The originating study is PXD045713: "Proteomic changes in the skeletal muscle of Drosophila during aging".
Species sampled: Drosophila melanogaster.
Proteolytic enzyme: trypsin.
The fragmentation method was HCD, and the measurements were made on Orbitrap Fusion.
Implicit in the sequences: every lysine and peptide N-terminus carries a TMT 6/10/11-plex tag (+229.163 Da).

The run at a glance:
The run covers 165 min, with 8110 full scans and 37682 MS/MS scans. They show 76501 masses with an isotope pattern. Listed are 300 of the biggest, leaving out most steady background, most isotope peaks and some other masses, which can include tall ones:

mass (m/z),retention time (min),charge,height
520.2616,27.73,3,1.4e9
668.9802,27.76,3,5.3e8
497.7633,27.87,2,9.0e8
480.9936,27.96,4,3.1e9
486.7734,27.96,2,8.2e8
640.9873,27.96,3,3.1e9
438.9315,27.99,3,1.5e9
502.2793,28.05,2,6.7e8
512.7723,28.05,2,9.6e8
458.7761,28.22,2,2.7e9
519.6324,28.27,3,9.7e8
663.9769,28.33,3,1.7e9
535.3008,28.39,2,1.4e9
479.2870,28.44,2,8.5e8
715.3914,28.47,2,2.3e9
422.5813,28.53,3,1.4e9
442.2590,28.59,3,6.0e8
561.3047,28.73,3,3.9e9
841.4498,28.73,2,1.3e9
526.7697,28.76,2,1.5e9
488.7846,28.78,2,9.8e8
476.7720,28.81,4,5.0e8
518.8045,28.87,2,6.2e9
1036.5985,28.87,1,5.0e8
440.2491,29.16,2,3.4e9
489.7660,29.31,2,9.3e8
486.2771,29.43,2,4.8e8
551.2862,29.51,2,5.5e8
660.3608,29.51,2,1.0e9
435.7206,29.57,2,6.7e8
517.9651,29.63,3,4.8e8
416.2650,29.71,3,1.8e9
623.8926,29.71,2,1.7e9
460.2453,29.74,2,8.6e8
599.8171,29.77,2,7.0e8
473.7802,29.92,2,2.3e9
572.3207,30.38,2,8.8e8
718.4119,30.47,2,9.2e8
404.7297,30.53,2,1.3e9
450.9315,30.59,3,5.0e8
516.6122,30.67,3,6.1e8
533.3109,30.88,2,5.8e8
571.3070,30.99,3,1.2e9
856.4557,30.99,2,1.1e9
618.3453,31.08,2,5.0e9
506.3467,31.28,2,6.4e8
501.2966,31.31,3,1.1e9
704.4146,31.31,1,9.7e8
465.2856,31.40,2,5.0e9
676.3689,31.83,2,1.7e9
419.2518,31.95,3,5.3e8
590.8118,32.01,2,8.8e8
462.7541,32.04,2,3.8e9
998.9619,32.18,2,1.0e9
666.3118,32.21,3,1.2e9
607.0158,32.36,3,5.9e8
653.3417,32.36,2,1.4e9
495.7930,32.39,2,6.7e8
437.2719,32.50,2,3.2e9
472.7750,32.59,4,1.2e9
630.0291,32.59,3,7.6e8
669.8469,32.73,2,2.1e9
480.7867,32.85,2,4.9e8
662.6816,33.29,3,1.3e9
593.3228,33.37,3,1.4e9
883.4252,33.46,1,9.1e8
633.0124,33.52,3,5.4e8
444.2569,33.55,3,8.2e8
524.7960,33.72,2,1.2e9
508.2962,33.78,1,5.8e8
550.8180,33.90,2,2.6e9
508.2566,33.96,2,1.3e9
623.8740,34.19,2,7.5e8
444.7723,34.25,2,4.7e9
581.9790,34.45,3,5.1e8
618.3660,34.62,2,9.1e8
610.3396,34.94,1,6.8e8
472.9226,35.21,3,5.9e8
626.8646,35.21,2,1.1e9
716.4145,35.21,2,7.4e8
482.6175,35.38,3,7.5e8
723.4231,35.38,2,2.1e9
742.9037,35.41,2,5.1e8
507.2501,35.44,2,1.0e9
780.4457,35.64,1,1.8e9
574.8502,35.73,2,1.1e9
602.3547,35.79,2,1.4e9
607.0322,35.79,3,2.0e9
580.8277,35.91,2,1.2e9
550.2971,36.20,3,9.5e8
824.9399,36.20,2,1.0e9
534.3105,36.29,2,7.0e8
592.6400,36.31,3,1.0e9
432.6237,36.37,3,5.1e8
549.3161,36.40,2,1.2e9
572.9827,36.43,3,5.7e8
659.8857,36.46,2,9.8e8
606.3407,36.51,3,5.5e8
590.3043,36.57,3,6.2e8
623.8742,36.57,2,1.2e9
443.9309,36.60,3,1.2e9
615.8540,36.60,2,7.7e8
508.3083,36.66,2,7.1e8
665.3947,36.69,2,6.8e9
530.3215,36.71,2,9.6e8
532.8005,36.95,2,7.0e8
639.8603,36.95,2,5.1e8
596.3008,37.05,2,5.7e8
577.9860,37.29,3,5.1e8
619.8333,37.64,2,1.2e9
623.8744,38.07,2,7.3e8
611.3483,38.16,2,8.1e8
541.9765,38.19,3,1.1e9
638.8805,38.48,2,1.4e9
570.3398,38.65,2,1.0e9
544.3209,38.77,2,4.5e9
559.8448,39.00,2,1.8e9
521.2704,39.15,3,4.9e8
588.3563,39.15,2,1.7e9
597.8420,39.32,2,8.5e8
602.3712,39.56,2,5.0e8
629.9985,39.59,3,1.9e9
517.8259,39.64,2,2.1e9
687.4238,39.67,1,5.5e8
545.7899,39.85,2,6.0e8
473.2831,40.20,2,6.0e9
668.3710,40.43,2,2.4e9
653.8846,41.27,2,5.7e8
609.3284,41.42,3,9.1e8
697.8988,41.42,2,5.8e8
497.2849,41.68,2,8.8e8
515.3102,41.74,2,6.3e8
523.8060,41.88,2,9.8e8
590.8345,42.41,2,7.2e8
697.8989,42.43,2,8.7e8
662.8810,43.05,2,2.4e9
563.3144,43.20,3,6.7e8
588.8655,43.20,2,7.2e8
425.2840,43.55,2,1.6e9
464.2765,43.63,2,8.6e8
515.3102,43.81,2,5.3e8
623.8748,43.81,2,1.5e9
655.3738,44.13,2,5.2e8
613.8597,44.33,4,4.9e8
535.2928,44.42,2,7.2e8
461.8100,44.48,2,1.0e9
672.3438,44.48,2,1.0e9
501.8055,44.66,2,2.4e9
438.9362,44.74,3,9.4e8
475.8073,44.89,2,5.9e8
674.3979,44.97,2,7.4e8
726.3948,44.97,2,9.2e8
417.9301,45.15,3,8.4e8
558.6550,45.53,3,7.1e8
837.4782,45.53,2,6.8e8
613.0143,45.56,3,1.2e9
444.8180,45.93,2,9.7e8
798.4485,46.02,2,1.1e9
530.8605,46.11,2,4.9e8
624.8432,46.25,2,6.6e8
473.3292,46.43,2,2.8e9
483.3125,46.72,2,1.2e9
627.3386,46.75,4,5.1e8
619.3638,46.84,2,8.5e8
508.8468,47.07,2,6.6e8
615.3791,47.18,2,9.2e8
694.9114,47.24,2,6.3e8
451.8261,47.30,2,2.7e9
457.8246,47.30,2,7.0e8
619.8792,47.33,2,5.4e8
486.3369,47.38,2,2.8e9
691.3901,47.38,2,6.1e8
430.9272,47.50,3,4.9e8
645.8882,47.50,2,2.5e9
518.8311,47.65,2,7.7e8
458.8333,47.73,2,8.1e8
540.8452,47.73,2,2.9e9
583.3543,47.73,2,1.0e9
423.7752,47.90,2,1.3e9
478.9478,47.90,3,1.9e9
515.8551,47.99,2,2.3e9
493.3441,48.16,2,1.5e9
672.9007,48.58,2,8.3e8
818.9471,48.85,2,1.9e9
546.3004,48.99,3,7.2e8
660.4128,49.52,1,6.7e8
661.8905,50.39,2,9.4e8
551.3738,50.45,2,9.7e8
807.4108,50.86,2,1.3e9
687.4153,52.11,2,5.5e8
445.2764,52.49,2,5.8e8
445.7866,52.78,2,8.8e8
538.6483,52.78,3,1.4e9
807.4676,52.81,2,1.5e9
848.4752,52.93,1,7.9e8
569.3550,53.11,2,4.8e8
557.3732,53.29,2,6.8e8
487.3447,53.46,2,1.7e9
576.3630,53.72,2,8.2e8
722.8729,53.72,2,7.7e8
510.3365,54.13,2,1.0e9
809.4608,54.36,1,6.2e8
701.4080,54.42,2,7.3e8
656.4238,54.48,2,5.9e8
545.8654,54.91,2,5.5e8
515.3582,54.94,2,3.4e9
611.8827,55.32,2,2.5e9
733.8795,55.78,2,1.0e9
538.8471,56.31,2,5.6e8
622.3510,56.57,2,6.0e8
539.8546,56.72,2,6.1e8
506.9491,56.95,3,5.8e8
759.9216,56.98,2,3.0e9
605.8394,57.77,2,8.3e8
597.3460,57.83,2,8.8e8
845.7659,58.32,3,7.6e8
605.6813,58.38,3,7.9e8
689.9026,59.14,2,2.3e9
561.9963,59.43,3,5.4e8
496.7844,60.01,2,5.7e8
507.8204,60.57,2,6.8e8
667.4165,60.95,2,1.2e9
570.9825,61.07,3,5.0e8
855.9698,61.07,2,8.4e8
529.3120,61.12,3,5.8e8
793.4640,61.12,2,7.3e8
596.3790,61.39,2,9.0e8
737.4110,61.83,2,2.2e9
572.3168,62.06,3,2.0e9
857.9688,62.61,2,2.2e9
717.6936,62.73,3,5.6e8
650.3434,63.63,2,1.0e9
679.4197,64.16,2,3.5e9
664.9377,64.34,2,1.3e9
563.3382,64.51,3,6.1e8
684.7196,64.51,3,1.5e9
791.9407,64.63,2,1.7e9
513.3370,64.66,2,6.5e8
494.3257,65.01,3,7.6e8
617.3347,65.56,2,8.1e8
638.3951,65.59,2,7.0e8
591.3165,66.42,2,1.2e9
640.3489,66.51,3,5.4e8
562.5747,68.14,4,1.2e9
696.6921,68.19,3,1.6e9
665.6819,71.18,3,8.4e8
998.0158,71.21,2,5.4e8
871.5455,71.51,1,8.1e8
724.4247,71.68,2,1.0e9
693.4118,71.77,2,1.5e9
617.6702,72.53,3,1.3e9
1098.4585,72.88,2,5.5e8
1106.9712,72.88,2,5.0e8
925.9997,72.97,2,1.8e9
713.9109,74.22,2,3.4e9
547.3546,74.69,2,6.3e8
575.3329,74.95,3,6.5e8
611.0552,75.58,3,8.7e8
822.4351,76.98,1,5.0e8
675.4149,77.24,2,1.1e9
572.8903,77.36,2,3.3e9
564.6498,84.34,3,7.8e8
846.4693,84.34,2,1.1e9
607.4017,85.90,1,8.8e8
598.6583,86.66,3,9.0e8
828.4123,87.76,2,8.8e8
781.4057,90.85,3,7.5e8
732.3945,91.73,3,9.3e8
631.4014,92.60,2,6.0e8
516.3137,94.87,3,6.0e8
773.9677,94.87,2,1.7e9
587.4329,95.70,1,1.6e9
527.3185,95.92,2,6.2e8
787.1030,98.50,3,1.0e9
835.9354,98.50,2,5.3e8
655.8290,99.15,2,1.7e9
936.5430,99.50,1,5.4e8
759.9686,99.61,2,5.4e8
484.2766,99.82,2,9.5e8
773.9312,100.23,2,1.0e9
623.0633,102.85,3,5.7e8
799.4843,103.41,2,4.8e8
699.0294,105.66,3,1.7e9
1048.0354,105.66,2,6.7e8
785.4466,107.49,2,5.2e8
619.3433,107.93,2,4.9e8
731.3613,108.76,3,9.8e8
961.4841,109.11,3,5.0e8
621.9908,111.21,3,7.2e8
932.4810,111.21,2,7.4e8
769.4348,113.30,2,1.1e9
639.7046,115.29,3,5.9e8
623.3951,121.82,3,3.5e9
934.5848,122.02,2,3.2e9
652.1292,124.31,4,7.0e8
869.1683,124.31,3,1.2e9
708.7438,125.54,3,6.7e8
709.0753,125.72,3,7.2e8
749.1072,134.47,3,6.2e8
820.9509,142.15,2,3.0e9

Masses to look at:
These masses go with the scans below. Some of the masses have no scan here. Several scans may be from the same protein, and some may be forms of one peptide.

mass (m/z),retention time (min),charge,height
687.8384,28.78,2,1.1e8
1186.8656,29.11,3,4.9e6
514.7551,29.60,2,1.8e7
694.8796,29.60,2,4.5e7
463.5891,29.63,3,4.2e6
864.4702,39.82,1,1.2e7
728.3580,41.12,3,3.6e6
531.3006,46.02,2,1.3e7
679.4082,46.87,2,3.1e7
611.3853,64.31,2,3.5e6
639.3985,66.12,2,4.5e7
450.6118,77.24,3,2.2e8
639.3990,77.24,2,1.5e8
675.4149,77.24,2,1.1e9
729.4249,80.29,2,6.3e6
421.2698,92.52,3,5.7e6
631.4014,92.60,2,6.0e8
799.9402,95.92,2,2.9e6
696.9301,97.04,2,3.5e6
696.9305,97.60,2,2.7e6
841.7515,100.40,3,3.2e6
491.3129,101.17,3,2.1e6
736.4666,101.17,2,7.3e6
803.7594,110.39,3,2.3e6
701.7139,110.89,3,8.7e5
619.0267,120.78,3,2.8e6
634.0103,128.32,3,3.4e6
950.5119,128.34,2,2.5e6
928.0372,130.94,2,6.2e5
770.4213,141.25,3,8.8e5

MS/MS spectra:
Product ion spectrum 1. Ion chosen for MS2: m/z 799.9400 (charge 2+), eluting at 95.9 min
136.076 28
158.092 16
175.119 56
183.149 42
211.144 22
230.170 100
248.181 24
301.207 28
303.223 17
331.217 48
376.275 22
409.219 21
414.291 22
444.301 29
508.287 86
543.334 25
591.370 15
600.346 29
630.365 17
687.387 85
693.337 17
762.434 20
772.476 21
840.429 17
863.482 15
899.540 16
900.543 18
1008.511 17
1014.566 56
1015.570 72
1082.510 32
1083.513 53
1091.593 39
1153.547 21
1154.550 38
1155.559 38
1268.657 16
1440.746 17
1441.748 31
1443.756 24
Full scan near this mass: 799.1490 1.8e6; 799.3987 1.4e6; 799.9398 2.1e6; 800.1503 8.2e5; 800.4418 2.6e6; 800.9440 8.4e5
Matched peaks: 175.119 (y1+ +R), 508.287 (y4+ +LYG), 1008.511 (y9+), 1268.657 (y11+ +IF), 331.217 (b1+ +T), 444.301 (b2+ +I), 591.370 (b3+ +F), 762.434 (b5+ +GN), 863.482 (b6+ +T), 1091.593 (b8+ +LD), 158.092 (y1-NH3+), 303.223 (a1+), 136.076 (Y immonium), 230.170 (tag ion)
Interpretation: TIFGNTLDLYGR
Certainty: high
Source protein: Cytochrome P450 4p1 (Cyp4p1, Q9V558)

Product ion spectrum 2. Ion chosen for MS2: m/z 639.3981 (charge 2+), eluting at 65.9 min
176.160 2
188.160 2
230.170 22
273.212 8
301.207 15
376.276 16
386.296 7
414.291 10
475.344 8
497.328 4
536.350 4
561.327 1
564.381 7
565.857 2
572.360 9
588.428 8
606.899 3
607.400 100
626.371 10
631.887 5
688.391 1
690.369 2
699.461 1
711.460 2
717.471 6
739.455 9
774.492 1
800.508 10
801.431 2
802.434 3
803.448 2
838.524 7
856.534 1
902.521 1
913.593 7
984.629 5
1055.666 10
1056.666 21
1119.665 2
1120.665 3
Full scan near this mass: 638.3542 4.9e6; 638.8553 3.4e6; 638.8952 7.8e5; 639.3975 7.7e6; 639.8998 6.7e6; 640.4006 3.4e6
Matched peaks: 376.276 (y1+ +K), 475.344 (y2+ +V), 588.428 (y3+ +L), 717.471 (y4+ +E), 301.207 (b1+ +A), 414.291 (b2+ +L), 561.327 (b3+ +M[+15.9949]), 690.369 (b4+ +E), 803.448 (b5+ +L), 902.521 (b6+ +V), 699.461 (y4-H2O+), 800.508 (y5-CH4SO+), 913.593 (y6-CH4SO+), 497.328 (b3-CH4SO+), 626.371 (b4-CH4SO+), 739.455 (b5-CH4SO+), 838.524 (b6-CH4SO+), 273.212 (a1+), 386.296 (a2+), 607.400 (precursor-CH4SO++), 230.170 (tag ion)
Interpretation: ALM[+15.9949]ELVK
Certainty: high
Source protein: Delta-1-pyrroline-5-carboxylate synthase (P5CS, Q9VNW6)

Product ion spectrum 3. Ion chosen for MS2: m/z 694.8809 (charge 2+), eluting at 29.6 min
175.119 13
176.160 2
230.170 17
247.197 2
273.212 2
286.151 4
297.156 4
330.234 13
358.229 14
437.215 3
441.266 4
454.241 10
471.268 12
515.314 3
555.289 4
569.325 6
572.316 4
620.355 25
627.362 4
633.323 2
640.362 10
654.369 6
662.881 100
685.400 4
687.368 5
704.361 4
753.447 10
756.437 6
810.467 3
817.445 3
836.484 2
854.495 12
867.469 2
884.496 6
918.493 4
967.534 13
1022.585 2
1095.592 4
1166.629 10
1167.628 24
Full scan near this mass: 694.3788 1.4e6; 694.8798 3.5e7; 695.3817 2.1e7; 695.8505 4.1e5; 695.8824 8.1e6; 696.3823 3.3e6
Matched peaks: 175.119 (y1+ +R), 471.268 (y4+ +PAQ), 572.316 (y5+ +T), 685.400 (y6+ +L), 756.437 (y7+ +A), 884.496 (y8+ +Q), 358.229 (b1+ +Q), 633.323 (b3+ +M[+15.9949]Q), 704.361 (b4+ +A), 817.445 (b5+ +L), 918.493 (b6+ +T), 286.151 (y2-NH3+), 454.241 (y4-NH3+), 555.289 (y5-NH3+), 867.469 (y8-NH3+), 967.534 (y9-CH4SO+), 441.266 (b2-CH4SO+), 569.325 (b3-CH4SO+), 640.362 (b4-CH4SO+), 753.447 (b5-CH4SO+), 854.495 (b6-CH4SO+), 1022.585 (b8-CH4SO+), 330.234 (a1+), 662.881 (precursor-CH4SO++), 297.156 (internal-PAQ), 230.170 (tag ion)
Interpretation: QM[+15.9949]QALTPAQR
Certainty: high
Source protein: Delta-1-pyrroline-5-carboxylate synthase (P5CS, Q9VNW6)

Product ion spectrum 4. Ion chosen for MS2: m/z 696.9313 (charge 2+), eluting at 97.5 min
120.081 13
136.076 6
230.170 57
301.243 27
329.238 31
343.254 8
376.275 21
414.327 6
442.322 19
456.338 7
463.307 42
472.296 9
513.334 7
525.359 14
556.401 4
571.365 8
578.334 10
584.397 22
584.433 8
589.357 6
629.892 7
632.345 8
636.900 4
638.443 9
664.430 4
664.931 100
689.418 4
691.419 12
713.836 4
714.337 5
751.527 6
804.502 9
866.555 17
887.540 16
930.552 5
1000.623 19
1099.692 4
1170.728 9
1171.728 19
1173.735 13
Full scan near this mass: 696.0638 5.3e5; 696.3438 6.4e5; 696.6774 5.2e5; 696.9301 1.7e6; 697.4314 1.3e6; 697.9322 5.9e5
Matched peaks: 376.275 (y1+ +K), 463.307 (y2+ +S), 578.334 (y3+ +D), 691.419 (y4+ +L), 804.502 (y5+ +I), 329.238 (b1+ +V), 442.322 (b2+ +L), 589.357 (b3+ +M[+15.9949]), 930.552 (b6+ +ILD), 887.540 (y6-CH4SO+), 1000.623 (y7-CH4SO+), 525.359 (b3-CH4SO+), 638.443 (b4-CH4SO+), 751.527 (b5-CH4SO+), 866.555 (b6-CH4SO+), 301.243 (a1+), 414.327 (a2+), 664.931 (precursor-CH4SO++), 230.170 (tag ion)
Interpretation: VLM[+15.9949]ILDSK
Certainty: high
Source protein: Sh3beta, isoform E (Sh3beta, M9MRQ6)

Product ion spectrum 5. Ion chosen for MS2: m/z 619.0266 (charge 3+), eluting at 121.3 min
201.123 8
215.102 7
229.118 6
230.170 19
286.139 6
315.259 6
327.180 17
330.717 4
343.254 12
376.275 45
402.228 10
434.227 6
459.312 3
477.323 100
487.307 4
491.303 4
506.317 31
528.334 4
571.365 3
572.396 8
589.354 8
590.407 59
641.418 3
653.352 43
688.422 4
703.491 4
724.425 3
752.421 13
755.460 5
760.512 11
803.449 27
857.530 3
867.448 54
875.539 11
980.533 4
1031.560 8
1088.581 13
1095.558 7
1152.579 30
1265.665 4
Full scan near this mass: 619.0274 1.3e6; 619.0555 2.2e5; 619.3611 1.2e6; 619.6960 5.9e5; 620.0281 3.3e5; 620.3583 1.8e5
Matched peaks: 376.275 (y1+ +K), 477.323 (y2+ +T), 590.407 (y3+ +L), 703.491 (y4+ +L), 760.512 (y5+ +G), 875.539 (y6+ +D), 343.254 (b1+ +I), 506.317 (b2+ +Y), 653.352 (b3+ +M[+15.9949]), 752.421 (b4+ +V), 867.448 (b5+ +D), 980.533 (b6+ +I), 1095.558 (b7+ +D), 1152.579 (b8+ +G), 1265.665 (b9+ +L), 459.312 (y2-H2O+), 572.396 (y3-H2O+), 857.530 (y6-H2O+), 589.354 (b3-CH4SO+), 688.422 (b4-CH4SO+), 803.449 (b5-CH4SO+), 1031.560 (b7-CH4SO+), 1088.581 (b8-CH4SO+), 315.259 (a1+), 724.425 (a4+), 201.123 (internal-DI-CO), 215.102 (internal-VD), 229.118 (internal-DI), 286.139 (internal-IDG), 230.170 (tag ion)
Interpretation: IYM[+15.9949]VDIDGLLTK
Certainty: high
Source protein: Malic enzyme (Men-b, E1JIZ4)

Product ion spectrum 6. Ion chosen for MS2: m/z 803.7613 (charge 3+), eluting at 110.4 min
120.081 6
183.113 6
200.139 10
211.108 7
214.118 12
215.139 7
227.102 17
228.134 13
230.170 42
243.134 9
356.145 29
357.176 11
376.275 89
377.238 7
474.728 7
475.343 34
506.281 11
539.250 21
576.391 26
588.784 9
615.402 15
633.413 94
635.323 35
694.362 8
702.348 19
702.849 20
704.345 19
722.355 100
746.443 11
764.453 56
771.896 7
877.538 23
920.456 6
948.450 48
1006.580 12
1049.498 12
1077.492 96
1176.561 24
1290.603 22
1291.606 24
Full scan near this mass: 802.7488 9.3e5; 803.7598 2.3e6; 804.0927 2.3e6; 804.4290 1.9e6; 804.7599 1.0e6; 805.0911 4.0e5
Matched peaks: 376.275 (y1+ +K), 475.343 (y2+ +V), 576.391 (y3+ +T), 633.413 (y4+ +G), 764.453 (y5+ +M), 877.538 (y6+ +I), 1006.580 (y7+ +E), 377.238 (b1+ +F), 506.281 (b2+ +E), 635.323 (b3+ +E), 722.355 (b4+ +S), 948.450 (b6+ +PE), 1077.492 (b7+ +E), 1176.561 (b8+ +V), 1290.603 (b9+ +N), 615.402 (y4-H2O+), 746.443 (y5-H2O+), 704.345 (b4-H2O+), 694.362 (a4+), 920.456 (a6+), 1049.498 (a7+), 200.139 (internal-NL-CO), 214.118 (internal-VN), 215.139 (internal-LE-CO), 227.102 (internal-PE), 228.134 (internal-NL), 243.134 (internal-LE), 356.145 (internal-PEE), 357.176 (internal-NLE), 120.081 (F immonium), 230.170 (tag ion), 1291.606 (b9+ iso1)
Interpretation: FEESPEEVNLEIMGTVK
Certainty: high
Source protein: Transcription elongation factor SPT5 (Spt5, Q9V460)

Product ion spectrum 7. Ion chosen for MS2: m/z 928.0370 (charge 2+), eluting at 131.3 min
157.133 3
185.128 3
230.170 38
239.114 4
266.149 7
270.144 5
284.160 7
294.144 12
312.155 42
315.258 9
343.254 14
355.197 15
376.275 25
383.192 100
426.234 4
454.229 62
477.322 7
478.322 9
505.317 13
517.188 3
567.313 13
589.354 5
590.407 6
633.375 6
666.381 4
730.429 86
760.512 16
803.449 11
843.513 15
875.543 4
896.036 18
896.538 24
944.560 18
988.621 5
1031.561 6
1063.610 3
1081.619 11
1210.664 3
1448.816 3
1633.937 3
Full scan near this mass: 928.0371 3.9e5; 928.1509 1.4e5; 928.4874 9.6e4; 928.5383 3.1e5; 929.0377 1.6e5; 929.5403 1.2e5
Same neutral mass as scan 5, in a different charge state, but 10 min later. The peaks in common include that scan's b1+, y1+, y2+, y3+, y5+ and y6+.
Matched peaks: 376.275 (y1+ +K), 477.322 (y2+ +T), 590.407 (y3+ +L), 760.512 (y5+ +GL), 875.543 (y6+ +D), 988.621 (y7+ +I), 343.254 (b1+ +I), 1448.816 (y11-CH4SO+), 589.354 (b3-CH4SO+), 803.449 (b5-CH4SO+), 1031.561 (b7-CH4SO+), 315.258 (a1+), 478.322 (a2+), 896.036 (precursor-CH4SO++), 230.170 (tag ion), 896.538 (precursor-CH4SO++ iso1)
Interpretation: IYM[+15.9949]VDIDGLLTK
Certainty: high
Source protein: Malic enzyme (Men-b, E1JIZ4)

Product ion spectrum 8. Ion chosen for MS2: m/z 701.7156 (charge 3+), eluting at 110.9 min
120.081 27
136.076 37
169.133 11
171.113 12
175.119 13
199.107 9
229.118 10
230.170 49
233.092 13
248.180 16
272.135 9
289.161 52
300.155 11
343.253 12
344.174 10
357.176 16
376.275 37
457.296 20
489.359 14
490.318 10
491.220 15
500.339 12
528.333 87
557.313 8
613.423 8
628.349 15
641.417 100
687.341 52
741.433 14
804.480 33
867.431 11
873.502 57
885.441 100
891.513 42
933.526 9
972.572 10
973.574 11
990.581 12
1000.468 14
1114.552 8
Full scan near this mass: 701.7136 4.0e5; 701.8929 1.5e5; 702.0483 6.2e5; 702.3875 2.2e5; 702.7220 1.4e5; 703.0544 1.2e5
Matched peaks: 175.119 (y1+ +R), 289.161 (y2+ +N), 491.220 (y4+ +SD), 687.341 (y6+ +PV), 344.174 (y6++), 885.441 (y8+ +PT), 1000.468 (y9+ +D), 343.253 (b1+ +L), 457.296 (b2+ +N), 528.333 (b3+ +A), 641.417 (b4+ +L), 804.480 (b5+ +Y), 891.513 (b6+ +S), 990.581 (b7+ +V), 272.135 (y2-NH3+), 867.431 (y8-H2O+), 873.502 (b6-H2O+), 972.572 (b7-H2O+), 500.339 (a3+), 613.423 (a4+), 171.113 (internal-PT-CO), 199.107 (internal-PT), 229.118 (internal-ID), 136.076 (Y immonium), 230.170 (tag ion), 973.574 (b7-H2O+ iso1)
Interpretation: LNALYSVIDPTPVSDNR
Certainty: high
Source protein: Protein furry (fry, Q9VT28)

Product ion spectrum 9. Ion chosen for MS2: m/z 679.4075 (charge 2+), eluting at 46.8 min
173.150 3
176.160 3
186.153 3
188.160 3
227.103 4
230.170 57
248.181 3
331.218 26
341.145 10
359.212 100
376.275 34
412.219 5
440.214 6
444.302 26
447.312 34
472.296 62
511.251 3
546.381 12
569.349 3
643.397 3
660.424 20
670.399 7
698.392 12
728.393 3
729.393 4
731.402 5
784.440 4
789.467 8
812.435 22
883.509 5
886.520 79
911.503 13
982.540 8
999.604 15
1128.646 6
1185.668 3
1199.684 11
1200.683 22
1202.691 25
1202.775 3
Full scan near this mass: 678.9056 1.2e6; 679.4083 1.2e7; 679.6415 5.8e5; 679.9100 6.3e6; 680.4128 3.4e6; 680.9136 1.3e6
Matched peaks: 376.275 (y1+ +K), 447.312 (y2+ +A), 546.381 (y3+ +V), 660.424 (y4+ +N), 789.467 (y5+ +E), 886.520 (y6+ +P), 999.604 (y7+ +L), 359.212 (b1+ +E), 472.296 (b2+ +L), 569.349 (b3+ +P), 698.392 (b4+ +E), 812.435 (b5+ +N), 911.503 (b6+ +V), 982.540 (b7+ +A), 643.397 (y4-NH3+), 331.218 (a1+), 444.302 (a2+), 784.440 (a5+), 883.509 (a6+), 670.399 (precursor-H2O++), 227.103 (internal-PE), 341.145 (internal-PEN), 440.214 (internal-PENV), 511.251 (internal-PENVA), 230.170 (tag ion)
Interpretation: ELPENVAK
Certainty: high
Source protein: RE40914p (Dmel\CG7071, Q8SXS0)

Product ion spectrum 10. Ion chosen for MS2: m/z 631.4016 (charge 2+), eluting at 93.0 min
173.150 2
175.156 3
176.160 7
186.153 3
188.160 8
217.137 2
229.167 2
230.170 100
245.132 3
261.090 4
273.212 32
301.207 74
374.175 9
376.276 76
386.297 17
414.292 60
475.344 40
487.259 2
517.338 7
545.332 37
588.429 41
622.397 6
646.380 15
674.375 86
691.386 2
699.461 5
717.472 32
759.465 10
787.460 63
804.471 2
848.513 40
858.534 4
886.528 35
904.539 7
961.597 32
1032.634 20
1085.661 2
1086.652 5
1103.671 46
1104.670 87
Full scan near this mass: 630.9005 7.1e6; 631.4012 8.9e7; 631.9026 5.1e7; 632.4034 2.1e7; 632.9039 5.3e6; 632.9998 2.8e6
Compared with scan 2, the neutral mass is about 15.99 Da lighter. The peaks in common include scan 2's b1+, b2+, y1+, y2+, y3+ and y4+. Moved by the same mass: that scan's b3+ to 545.332, b4+ to 674.375, b5+ to 787.460, b6+ to 886.528.
Matched peaks: 376.276 (y1+ +K), 475.344 (y2+ +V), 588.429 (y3+ +L), 717.472 (y4+ +E), 848.513 (y5+ +M), 961.597 (y6+ +L), 301.207 (b1+ +A), 414.292 (b2+ +L), 545.332 (b3+ +M), 674.375 (b4+ +E), 787.460 (b5+ +L), 886.528 (b6+ +V), 699.461 (y4-H2O+), 273.212 (a1+), 386.297 (a2+), 517.338 (a3+), 646.380 (a4+), 759.465 (a5+), 858.534 (a6+), 622.397 (precursor-H2O++), 217.137 (internal-LM-CO), 245.132 (internal-LM), 261.090 (internal-ME), 374.175 (internal-LME), 487.259 (internal-LMEL), 230.170 (tag ion)
Interpretation: ALMELVK
Certainty: high
Source protein: Delta-1-pyrroline-5-carboxylate synthase (P5CS, Q9VNW6)

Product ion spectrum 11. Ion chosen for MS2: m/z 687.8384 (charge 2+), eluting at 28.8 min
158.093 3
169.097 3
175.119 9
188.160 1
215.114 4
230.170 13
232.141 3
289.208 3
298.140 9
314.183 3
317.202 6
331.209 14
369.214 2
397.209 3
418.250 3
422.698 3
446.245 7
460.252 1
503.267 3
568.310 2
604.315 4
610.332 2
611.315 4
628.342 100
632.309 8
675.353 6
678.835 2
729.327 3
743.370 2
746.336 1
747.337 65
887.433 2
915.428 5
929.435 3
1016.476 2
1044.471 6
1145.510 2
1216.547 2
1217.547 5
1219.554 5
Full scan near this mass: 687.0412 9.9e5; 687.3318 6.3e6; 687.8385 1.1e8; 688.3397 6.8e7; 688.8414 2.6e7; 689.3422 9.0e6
Matched peaks: 175.119 (y1+ +R), 232.141 (y2+ +G), 331.209 (y3+ +V), 460.252 (y4+ +E), 628.342 (y6+ +PA), 743.370 (y7+ +D), 929.435 (y9+ +GE), 317.202 (b1+ +S), 446.245 (b2+ +E), 503.267 (b3+ +G), 632.309 (b4+ +E), 747.337 (b5+ +D), 915.428 (b7+ +PA), 1044.471 (b8+ +E), 158.093 (y1-NH3+), 215.114 (y2-NH3+), 314.183 (y3-NH3+), 610.332 (y6-H2O+), 611.315 (y6-NH3+), 729.327 (b5-H2O+), 289.208 (a1+), 418.250 (a2+), 604.315 (a4+), 887.433 (a7+), 1016.476 (a8+), 678.835 (precursor-H2O++), 169.097 (internal-PA), 298.140 (internal-PAE), 397.209 (internal-PAEV), 230.170 (tag ion)
Interpretation: SEGEDPAEVGR
Certainty: high
Source protein: cAMP-dependent protein kinase type I regulatory subunit (Pka-R1, P16905)

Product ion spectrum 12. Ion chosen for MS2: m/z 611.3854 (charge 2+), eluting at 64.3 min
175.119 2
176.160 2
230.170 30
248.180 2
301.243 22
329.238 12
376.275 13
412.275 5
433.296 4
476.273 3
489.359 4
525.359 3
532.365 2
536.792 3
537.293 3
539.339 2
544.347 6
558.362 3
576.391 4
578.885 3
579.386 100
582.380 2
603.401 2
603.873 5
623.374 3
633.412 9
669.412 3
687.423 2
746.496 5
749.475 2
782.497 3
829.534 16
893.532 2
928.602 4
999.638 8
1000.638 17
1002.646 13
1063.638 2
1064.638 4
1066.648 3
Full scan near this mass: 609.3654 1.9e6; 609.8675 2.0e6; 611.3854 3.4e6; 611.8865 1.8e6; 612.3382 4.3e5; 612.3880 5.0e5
Matched peaks: 376.275 (y1+ +K), 489.359 (y2+ +L), 576.391 (y3+ +S), 633.412 (y4+ +G), 746.496 (y5+ +L), 893.532 (y6+ +M[+15.9949]), 329.238 (b1+ +V), 476.273 (b2+ +M[+15.9949]), 829.534 (y6-CH4SO+), 412.275 (b2-CH4SO+), 525.359 (b3-CH4SO+), 582.380 (b4-CH4SO+), 669.412 (b5-CH4SO+), 782.497 (b6-CH4SO+), 301.243 (a1+), 579.386 (precursor-CH4SO++), 230.170 (tag ion)
Interpretation: VM[+15.9949]LGSLK
Certainty: high
Source protein: Phosphorylase b kinase regulatory subunit (Phka, M9NDS5)

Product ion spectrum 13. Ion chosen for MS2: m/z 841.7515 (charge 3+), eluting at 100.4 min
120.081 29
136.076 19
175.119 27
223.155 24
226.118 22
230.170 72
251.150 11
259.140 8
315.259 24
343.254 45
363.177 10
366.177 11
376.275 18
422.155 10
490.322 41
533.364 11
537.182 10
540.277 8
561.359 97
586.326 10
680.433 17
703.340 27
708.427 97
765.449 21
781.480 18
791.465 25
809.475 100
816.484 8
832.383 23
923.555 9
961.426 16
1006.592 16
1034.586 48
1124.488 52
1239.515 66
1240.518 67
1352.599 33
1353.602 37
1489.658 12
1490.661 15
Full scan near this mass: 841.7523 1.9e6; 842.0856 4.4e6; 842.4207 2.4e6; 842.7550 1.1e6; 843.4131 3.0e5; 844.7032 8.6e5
Matched peaks: 175.119 (y1+ +R), 540.277 (y4+ +YTT), 703.340 (y5+ +Y), 832.383 (y6+ +E), 961.426 (y7+ +E), 1124.488 (y8+ +Y), 1239.515 (y9+ +D), 1352.599 (y10+ +I), 1489.658 (y11+ +H), 343.254 (b1+ +I), 490.322 (b2+ +F), 561.359 (b3+ +A), 708.427 (b4+ +F), 809.475 (b5+ +T), 1034.586 (b7+ +PQ), 586.326 (b8++ +H), 259.140 (y2-NH3+), 791.465 (b5-H2O+), 315.259 (a1+), 533.364 (a3+), 680.433 (a4+), 781.480 (a5+), 1006.592 (a7+), 223.155 (internal-HI-CO), 226.118 (internal-PQ), 251.150 (internal-HI), 363.177 (internal-PQH), 366.177 (internal-HID), 422.155 (internal-YEE), 537.182 (internal-DYEE), 120.081 (F immonium), 136.076 (Y immonium), 230.170 (tag ion), 1240.518 (y9+ iso1), 1353.602 (y10+ iso1), 1490.661 (y11+ iso1)
Interpretation: IFAFTPQHIDYEEYYTTR
Certainty: high
Source protein: Phosphorylase b kinase regulatory subunit (Phka, M9NDS5)

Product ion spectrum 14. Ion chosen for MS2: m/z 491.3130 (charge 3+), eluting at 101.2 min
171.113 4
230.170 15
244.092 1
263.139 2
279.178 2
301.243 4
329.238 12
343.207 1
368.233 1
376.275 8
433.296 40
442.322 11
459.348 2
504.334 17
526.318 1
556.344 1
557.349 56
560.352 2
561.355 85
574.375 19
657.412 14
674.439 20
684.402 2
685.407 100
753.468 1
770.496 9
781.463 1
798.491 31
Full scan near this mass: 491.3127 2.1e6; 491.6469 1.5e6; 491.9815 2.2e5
Matched peaks: 376.275 (y1+ +K), 433.296 (y2+ +G), 504.334 (y3+ +A), 561.355 (y4+ +G), 674.439 (y5+ +L), 329.238 (b1+ +V), 442.322 (b2+ +L), 557.349 (b3+ +D), 685.407 (b4+ +Q), 798.491 (b5+ +I), 657.412 (y5-NH3+), 770.496 (y6-NH3+), 781.463 (b5-NH3+), 301.243 (a1+), 171.113 (internal-LG), 244.092 (internal-DQ), 230.170 (tag ion)
Interpretation: VLDQILGAGK
Certainty: high
Source protein: Glutamate-gated chloride channel (GluClalpha, Q94900)

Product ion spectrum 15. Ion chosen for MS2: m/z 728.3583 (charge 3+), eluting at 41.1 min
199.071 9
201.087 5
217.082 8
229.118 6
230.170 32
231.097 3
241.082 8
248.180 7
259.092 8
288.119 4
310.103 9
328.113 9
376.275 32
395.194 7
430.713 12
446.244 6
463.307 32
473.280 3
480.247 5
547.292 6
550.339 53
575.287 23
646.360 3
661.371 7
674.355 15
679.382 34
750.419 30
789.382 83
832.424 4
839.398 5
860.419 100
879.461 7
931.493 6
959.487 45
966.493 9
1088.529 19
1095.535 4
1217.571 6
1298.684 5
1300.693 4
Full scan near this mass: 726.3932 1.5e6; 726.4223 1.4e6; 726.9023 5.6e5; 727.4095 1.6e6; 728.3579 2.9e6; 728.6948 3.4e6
Matched peaks: 376.275 (y1+ +K), 463.307 (y2+ +S), 550.339 (y3+ +S), 679.382 (y4+ +E), 750.419 (y5+ +A), 879.461 (y6+ +E), 966.493 (y7+ +S), 1095.535 (y8+ +E), 446.244 (b2+ +SE), 575.287 (b3+ +E), 674.355 (b4+ +V), 789.382 (b5+ +D), 860.419 (b6+ +A), 959.487 (b7+ +V), 1088.529 (b8+ +E), 1217.571 (b9+ +E), 661.371 (y4-H2O+), 547.292 (a3+), 646.360 (a4+), 832.424 (a6+), 931.493 (a7+), 199.071 (internal-ES-H2O), 201.087 (internal-EA), 217.082 (internal-ES), 229.118 (internal-EV), 231.097 (internal-EE-CO), 241.082 (internal-EE-H2O), 259.092 (internal-EE), 288.119 (internal-SEA), 230.170 (tag ion)
Interpretation: SEEVDAVEESEAESSK
Certainty: high
Source protein: Sh3beta, isoform E (Sh3beta, M9MRQ6)

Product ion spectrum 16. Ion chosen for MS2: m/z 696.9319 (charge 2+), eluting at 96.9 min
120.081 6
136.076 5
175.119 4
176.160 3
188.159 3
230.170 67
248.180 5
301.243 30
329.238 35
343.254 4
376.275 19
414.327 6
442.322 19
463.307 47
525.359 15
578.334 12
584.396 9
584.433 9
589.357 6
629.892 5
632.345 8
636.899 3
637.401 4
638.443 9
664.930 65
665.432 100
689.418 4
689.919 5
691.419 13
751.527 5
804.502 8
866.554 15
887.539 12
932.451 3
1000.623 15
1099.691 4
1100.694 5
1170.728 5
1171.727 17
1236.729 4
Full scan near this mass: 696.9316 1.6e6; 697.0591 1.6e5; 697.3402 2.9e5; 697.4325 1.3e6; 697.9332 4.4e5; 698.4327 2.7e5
The same precursor as scan 4. Shared peaks include that scan's b1+, b2+, b3+, y1+, y2+, y3+, y4+ and y5+.
Matched peaks: 376.275 (y1+ +K), 463.307 (y2+ +S), 578.334 (y3+ +D), 691.419 (y4+ +L), 804.502 (y5+ +I), 329.238 (b1+ +V), 442.322 (b2+ +L), 589.357 (b3+ +M[+15.9949]), 887.539 (y6-CH4SO+), 1000.623 (y7-CH4SO+), 525.359 (b3-CH4SO+), 638.443 (b4-CH4SO+), 751.527 (b5-CH4SO+), 866.554 (b6-CH4SO+), 301.243 (a1+), 414.327 (a2+), 664.930 (precursor-CH4SO++), 230.170 (tag ion), 665.432 (precursor-CH4SO++ iso1)
Interpretation: VLM[+15.9949]ILDSK
Certainty: high
Source protein: Sh3beta, isoform E (Sh3beta, M9MRQ6)

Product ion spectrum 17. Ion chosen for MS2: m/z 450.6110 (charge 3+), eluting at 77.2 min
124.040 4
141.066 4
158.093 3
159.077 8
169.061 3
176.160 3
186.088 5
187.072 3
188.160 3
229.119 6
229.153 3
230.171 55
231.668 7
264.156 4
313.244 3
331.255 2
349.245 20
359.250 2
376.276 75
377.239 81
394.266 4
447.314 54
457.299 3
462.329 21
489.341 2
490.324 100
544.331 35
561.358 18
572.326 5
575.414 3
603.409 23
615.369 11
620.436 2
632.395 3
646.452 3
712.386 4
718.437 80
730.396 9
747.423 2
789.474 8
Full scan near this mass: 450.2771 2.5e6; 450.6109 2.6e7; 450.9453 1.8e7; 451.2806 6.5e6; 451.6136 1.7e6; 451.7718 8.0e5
Matched peaks: 376.276 (y1+ +K), 447.314 (y2+ +A), 561.358 (y3+ +N), 632.395 (y4+ +A), 747.423 (y5+ +D), 377.239 (b1+ +F), 490.324 (b2+ +I), 603.409 (b3+ +L), 718.437 (b4+ +D), 789.474 (b5+ +A), 359.250 (y1-NH3+), 544.331 (y3-NH3+), 615.369 (y4-NH3+), 730.396 (y5-NH3+), 349.245 (a1+), 462.329 (a2+), 575.414 (a3+), 158.093 (internal-AN-CO), 159.077 (internal-DA-CO), 186.088 (internal-AN), 187.072 (internal-DA), 229.119 (internal-LD), 230.171 (tag ion)
Interpretation: FILDANAK
Certainty: high
Source protein: Delta-1-pyrroline-5-carboxylate synthase (P5CS, Q9VNW6)

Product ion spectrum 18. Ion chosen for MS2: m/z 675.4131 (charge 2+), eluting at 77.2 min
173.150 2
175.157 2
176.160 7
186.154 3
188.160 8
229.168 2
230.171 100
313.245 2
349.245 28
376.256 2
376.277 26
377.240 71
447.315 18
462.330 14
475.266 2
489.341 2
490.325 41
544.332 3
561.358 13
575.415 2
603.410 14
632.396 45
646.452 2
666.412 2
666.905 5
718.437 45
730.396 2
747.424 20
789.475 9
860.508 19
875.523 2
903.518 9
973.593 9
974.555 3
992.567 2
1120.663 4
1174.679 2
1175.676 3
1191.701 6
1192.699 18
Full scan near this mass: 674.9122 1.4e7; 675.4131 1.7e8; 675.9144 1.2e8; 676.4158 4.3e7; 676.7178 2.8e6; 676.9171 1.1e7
The same neutral mass as scan 17, in a different charge state and at about the same time. Shared peaks include scan 17's b3+, b4+, b5+, y1+, y2+, y3+, y4+ and y5+.
Matched peaks: 376.277 (y1+ +K), 447.315 (y2+ +A), 561.358 (y3+ +N), 632.396 (y4+ +A), 747.424 (y5+ +D), 860.508 (y6+ +L), 973.593 (y7+ +I), 377.240 (b1+ +F), 490.325 (b2+ +I), 603.410 (b3+ +L), 718.437 (b4+ +D), 789.475 (b5+ +A), 903.518 (b6+ +N), 974.555 (b7+ +A), 544.332 (y3-NH3+), 730.396 (y5-NH3+), 349.245 (a1+), 462.330 (a2+), 575.415 (a3+), 875.523 (a6+), 666.412 (precursor-H2O++), 666.905 (precursor-NH3++), 230.171 (tag ion)
Interpretation: FILDANAK
Certainty: high
Source protein: Delta-1-pyrroline-5-carboxylate synthase (P5CS, Q9VNW6)

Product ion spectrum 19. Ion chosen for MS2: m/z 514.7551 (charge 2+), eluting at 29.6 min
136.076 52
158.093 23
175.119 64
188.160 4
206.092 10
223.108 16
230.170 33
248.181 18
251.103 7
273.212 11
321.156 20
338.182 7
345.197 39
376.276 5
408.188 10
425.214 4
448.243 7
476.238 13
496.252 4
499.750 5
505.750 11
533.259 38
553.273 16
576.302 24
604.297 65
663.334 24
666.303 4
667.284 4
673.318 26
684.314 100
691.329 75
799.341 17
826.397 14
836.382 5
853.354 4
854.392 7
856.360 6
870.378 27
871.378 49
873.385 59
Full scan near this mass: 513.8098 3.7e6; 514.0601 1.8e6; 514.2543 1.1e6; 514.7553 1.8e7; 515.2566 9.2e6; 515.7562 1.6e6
Matched peaks: 175.119 (y1+ +R), 338.182 (y2+ +Y), 425.214 (y3+ +S), 496.252 (y4+ +A), 553.273 (y5+ +G), 684.314 (y6+ +M), 345.197 (b1+ +D), 476.238 (b2+ +M), 533.259 (b3+ +G), 604.297 (b4+ +A), 691.329 (b5+ +S), 854.392 (b6+ +Y), 158.093 (y1-NH3+), 321.156 (y2-NH3+), 408.188 (y3-NH3+), 666.303 (y6-H2O+), 667.284 (y6-NH3+), 673.318 (b5-H2O+), 836.382 (b6-H2O+), 448.243 (a2+), 576.302 (a4+), 663.334 (a5+), 826.397 (a6+), 505.750 (precursor-H2O++), 223.108 (internal-SY-CO), 251.103 (internal-SY), 136.076 (Y immonium), 230.170 (tag ion)
Interpretation: DMGASYR
Certainty: high
Source protein: Glutamine-dependent NAD(+) synthetase (Nadsyn, Q9VYA0)

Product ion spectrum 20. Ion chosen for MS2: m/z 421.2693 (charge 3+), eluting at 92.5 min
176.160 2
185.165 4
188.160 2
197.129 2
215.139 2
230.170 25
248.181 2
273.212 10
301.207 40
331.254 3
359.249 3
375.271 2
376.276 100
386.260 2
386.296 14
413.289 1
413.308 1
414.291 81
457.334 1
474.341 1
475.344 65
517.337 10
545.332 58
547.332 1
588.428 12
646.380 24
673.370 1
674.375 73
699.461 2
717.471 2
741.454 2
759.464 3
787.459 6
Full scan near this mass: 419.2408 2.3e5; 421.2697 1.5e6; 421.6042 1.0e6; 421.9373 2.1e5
The same neutral mass as scan 10, in a different charge state and at about the same time. Recurring here: scan 10's b2+, b3+, b4+, b5+, y1+, y2+, y3+ and y4+.
Matched peaks: 376.276 (y1+ +K), 475.344 (y2+ +V), 588.428 (y3+ +L), 717.471 (y4+ +E), 301.207 (b1+ +A), 414.291 (b2+ +L), 545.332 (b3+ +M), 674.375 (b4+ +E), 787.459 (b5+ +L), 359.249 (y1-NH3+), 457.334 (y2-H2O+), 699.461 (y4-H2O+), 273.212 (a1+), 386.296 (a2+), 517.337 (a3+), 646.380 (a4+), 759.464 (a5+), 230.170 (tag ion)
Interpretation: ALMELVK
Certainty: high
Source protein: Delta-1-pyrroline-5-carboxylate synthase (P5CS, Q9VNW6)

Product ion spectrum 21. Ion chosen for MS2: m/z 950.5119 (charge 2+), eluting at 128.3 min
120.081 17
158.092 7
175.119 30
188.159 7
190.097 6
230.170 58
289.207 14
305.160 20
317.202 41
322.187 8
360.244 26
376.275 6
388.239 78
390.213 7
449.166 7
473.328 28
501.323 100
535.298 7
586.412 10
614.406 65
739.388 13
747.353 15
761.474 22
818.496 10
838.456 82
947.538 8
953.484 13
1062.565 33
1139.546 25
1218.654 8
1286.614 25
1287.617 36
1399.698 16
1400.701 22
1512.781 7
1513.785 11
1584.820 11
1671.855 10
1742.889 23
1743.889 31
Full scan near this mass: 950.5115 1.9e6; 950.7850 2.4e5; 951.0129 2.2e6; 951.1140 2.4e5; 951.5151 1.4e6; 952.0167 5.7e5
Matched peaks: 175.119 (y1+ +R), 322.187 (y2+ +F), 535.298 (y5+ +GGV), 739.388 (y7+ +GF), 838.456 (y8+ +V), 953.484 (y9+ +D), 1139.546 (y11+ +GE), 1286.614 (y12+ +F), 1399.698 (y13+ +L), 1512.781 (y14+ +L), 317.202 (b1+ +S), 388.239 (b2+ +A), 501.323 (b3+ +L), 614.406 (b4+ +L), 761.474 (b5+ +F), 818.496 (b6+ +G), 947.538 (b7+ +E), 1062.565 (b8+ +D), 1218.654 (b10+ +VG), 158.092 (y1-NH3+), 305.160 (y2-NH3+), 289.207 (a1+), 360.244 (a2+), 473.328 (a3+), 586.412 (a4+), 449.166 (internal-FGED), 120.081 (F immonium), 230.170 (tag ion), 1287.617 (y12+ iso1), 1400.701 (y13+ iso1), 1513.785 (y14+ iso1)
Interpretation: SALLFGEDVGFGGVFR
Certainty: high
Source protein: 2-oxoisovalerate dehydrogenase subunit beta, mitochondrial (CG17691-RE, H0RNB9)

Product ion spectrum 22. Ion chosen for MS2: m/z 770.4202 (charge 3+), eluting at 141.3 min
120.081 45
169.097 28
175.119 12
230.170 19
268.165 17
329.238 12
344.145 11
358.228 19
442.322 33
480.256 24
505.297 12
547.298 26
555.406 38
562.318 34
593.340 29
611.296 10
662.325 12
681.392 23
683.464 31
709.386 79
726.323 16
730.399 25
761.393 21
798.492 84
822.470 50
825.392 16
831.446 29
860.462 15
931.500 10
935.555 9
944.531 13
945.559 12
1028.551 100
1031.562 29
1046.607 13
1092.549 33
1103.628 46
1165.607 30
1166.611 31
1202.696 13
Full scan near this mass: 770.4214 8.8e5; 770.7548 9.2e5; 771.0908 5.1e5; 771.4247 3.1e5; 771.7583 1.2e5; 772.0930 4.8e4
Matched peaks: 175.119 (y1+ +R), 480.256 (y4+ +TFG), 593.340 (y5+ +L), 730.399 (y6+ +H), 831.446 (y7+ +T), 944.531 (y8+ +L), 1031.562 (y9+ +S), 358.228 (b1+ +Q), 505.297 (b2+ +F), 562.318 (b3+ +G), 709.386 (b4+ +F), 822.470 (b5+ +I), 935.555 (b6+ +L), 1165.607 (b8+ +DD), 681.392 (a4+), 344.145 (internal-LDD), 120.081 (F immonium), 230.170 (tag ion), 1166.611 (b8+ iso1)
Interpretation: QFGFILDDISLTHLTFGR
Certainty: high
Source protein: Prohibitin 1 (Phb1, P24156)

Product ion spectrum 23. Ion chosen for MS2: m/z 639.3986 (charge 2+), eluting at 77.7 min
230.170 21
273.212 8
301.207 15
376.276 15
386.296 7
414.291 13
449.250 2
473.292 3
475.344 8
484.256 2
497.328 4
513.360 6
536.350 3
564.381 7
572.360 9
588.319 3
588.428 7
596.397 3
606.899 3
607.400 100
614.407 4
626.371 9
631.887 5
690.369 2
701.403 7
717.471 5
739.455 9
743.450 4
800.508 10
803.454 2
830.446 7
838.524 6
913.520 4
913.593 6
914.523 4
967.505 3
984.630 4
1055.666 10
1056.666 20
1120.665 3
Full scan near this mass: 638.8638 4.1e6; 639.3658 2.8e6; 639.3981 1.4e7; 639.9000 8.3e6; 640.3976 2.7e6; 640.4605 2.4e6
Same precursor as scan 2, but 12 min later. Recurring here: that scan's b1+, b2+, b4+, b5+, y1+, y2+, y3+ and y4+.
Matched peaks: 376.276 (y1+ +K), 475.344 (y2+ +V), 588.428 (y3+ +L), 717.471 (y4+ +E), 301.207 (b1+ +A), 414.291 (b2+ +L), 690.369 (b4+ +M[+15.9949]E), 803.454 (b5+ +L), 800.508 (y5-CH4SO+), 913.593 (y6-CH4SO+), 497.328 (b3-CH4SO+), 626.371 (b4-CH4SO+), 739.455 (b5-CH4SO+), 838.524 (b6-CH4SO+), 273.212 (a1+), 386.296 (a2+), 607.400 (precursor-CH4SO++), 230.170 (tag ion)
Interpretation: ALM[+15.9949]ELVK
Certainty: high
Source protein: Delta-1-pyrroline-5-carboxylate synthase (P5CS, Q9VNW6)

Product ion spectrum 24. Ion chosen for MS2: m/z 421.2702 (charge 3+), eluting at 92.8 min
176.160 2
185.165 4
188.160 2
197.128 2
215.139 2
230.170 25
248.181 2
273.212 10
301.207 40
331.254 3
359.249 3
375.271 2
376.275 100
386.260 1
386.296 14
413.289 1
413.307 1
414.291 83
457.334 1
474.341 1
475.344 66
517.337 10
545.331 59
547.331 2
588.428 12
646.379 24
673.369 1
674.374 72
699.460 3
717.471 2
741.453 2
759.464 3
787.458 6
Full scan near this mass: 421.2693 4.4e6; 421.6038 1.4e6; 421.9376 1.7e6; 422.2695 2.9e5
Same neutral mass as scan 10, in a different charge state and at about the same time. Shared peaks include scan 10's b2+, b3+, b4+, b5+, y1+, y2+, y3+ and y4+.
Matched peaks: 376.275 (y1+ +K), 475.344 (y2+ +V), 588.428 (y3+ +L), 717.471 (y4+ +E), 301.207 (b1+ +A), 414.291 (b2+ +L), 545.331 (b3+ +M), 674.374 (b4+ +E), 787.458 (b5+ +L), 359.249 (y1-NH3+), 457.334 (y2-H2O+), 699.460 (y4-H2O+), 273.212 (a1+), 386.296 (a2+), 517.337 (a3+), 646.379 (a4+), 759.464 (a5+), 230.170 (tag ion)
Interpretation: ALMELVK
Certainty: high
Source protein: Delta-1-pyrroline-5-carboxylate synthase (P5CS, Q9VNW6)

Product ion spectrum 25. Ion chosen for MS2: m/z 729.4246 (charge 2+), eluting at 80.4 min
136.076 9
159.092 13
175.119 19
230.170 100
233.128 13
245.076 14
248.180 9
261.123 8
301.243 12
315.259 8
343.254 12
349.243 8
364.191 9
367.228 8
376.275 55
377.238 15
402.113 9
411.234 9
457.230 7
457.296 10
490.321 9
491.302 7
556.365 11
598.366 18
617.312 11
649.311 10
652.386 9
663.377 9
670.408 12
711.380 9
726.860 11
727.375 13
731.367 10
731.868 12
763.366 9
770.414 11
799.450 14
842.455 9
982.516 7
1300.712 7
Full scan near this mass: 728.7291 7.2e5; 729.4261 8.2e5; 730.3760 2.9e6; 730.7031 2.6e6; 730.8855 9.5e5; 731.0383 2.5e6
Matched peaks: 376.275 (y1+ +K), 491.302 (y2+ +D), 377.238 (b1+ +F), 490.321 (b2+ +L), 349.243 (a1+), 136.076 (Y immonium), 230.170 (tag ion)
Interpretation: FLSQYVDK
Certainty: low
Source protein: LD21810p (Dmel\CG10383, Q9VJ64), if the peptide is right

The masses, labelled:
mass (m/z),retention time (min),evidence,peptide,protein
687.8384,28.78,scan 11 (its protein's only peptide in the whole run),SEGEDPAEVGR,Pka-R1 (rests on one peptide)
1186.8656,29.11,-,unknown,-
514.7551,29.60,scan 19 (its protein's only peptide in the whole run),DMGASYR,Nadsyn (rests on one peptide)
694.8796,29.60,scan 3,QM[+15.9949]QALTPAQR,P5CS
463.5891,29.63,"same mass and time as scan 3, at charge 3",QM[+15.9949]QALTPAQR,P5CS
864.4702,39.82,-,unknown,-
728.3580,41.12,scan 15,SEEVDAVEESEAESSK,Sh3beta
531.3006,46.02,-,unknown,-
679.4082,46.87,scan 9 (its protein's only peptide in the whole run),ELPENVAK,RE40914p (Q8SXS0) (rests on one peptide)
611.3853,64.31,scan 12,VM[+15.9949]LGSLK,Phka
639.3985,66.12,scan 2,ALM[+15.9949]ELVK,P5CS
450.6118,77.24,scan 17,FILDANAK,P5CS
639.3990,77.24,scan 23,ALM[+15.9949]ELVK,P5CS
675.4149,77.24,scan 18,FILDANAK,P5CS
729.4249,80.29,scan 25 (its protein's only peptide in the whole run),FLSQYVDK (uncertain),"LD21810p (Q9VJ64), if the peptide is right (rests on one peptide)"
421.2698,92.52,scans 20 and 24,ALMELVK,P5CS
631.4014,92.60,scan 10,ALMELVK,P5CS
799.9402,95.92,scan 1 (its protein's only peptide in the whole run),TIFGNTLDLYGR,Cyp4p1 (rests on one peptide)
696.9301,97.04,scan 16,VLM[+15.9949]ILDSK,Sh3beta
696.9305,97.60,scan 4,VLM[+15.9949]ILDSK,Sh3beta
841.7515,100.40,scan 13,IFAFTPQHIDYEEYYTTR,Phka
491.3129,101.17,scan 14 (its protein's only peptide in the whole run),VLDQILGAGK,GluClalpha (rests on one peptide)
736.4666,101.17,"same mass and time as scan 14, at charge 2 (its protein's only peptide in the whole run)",VLDQILGAGK,GluClalpha (rests on one peptide)
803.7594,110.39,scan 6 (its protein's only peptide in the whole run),FEESPEEVNLEIMGTVK,Spt5 (rests on one peptide)
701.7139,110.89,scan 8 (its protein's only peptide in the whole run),LNALYSVIDPTPVSDNR,fry (rests on one peptide)
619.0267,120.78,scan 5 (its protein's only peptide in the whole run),IYM[+15.9949]VDIDGLLTK,Men-b (rests on one peptide)
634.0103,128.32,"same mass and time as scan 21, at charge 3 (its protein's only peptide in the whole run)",SALLFGEDVGFGGVFR,"2-oxoisovalerate dehydrogenase subunit beta, mitochondrial (H0RNB9) (rests on one peptide)"
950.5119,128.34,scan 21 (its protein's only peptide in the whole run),SALLFGEDVGFGGVFR,"2-oxoisovalerate dehydrogenase subunit beta, mitochondrial (H0RNB9) (rests on one peptide)"
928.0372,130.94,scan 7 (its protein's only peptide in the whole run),IYM[+15.9949]VDIDGLLTK,Men-b (rests on one peptide)
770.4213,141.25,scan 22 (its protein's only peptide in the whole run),QFGFILDDISLTHLTFGR,Phb1 (rests on one peptide)

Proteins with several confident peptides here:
- Scans 2, 3, 10, 17, 18, 20, 23 and 24: 3 peptides of Delta-1-pyrroline-5-carboxylate synthase (P5CS, Q9VNW6). These scans cover residues 361-370, 387-394 and 501-507 of its 776 residues.
- Scans 4, 15 and 16: 2 peptides of Sh3beta, isoform E (Sh3beta, M9MRQ6). These scans cover residues 23-30 and 310-325 of its 485 residues.
- Scans 12 and 13: 2 peptides of Phosphorylase b kinase regulatory subunit (Phka, M9NDS5). These scans cover residues 517-534 and 598-604 of its 1358 residues.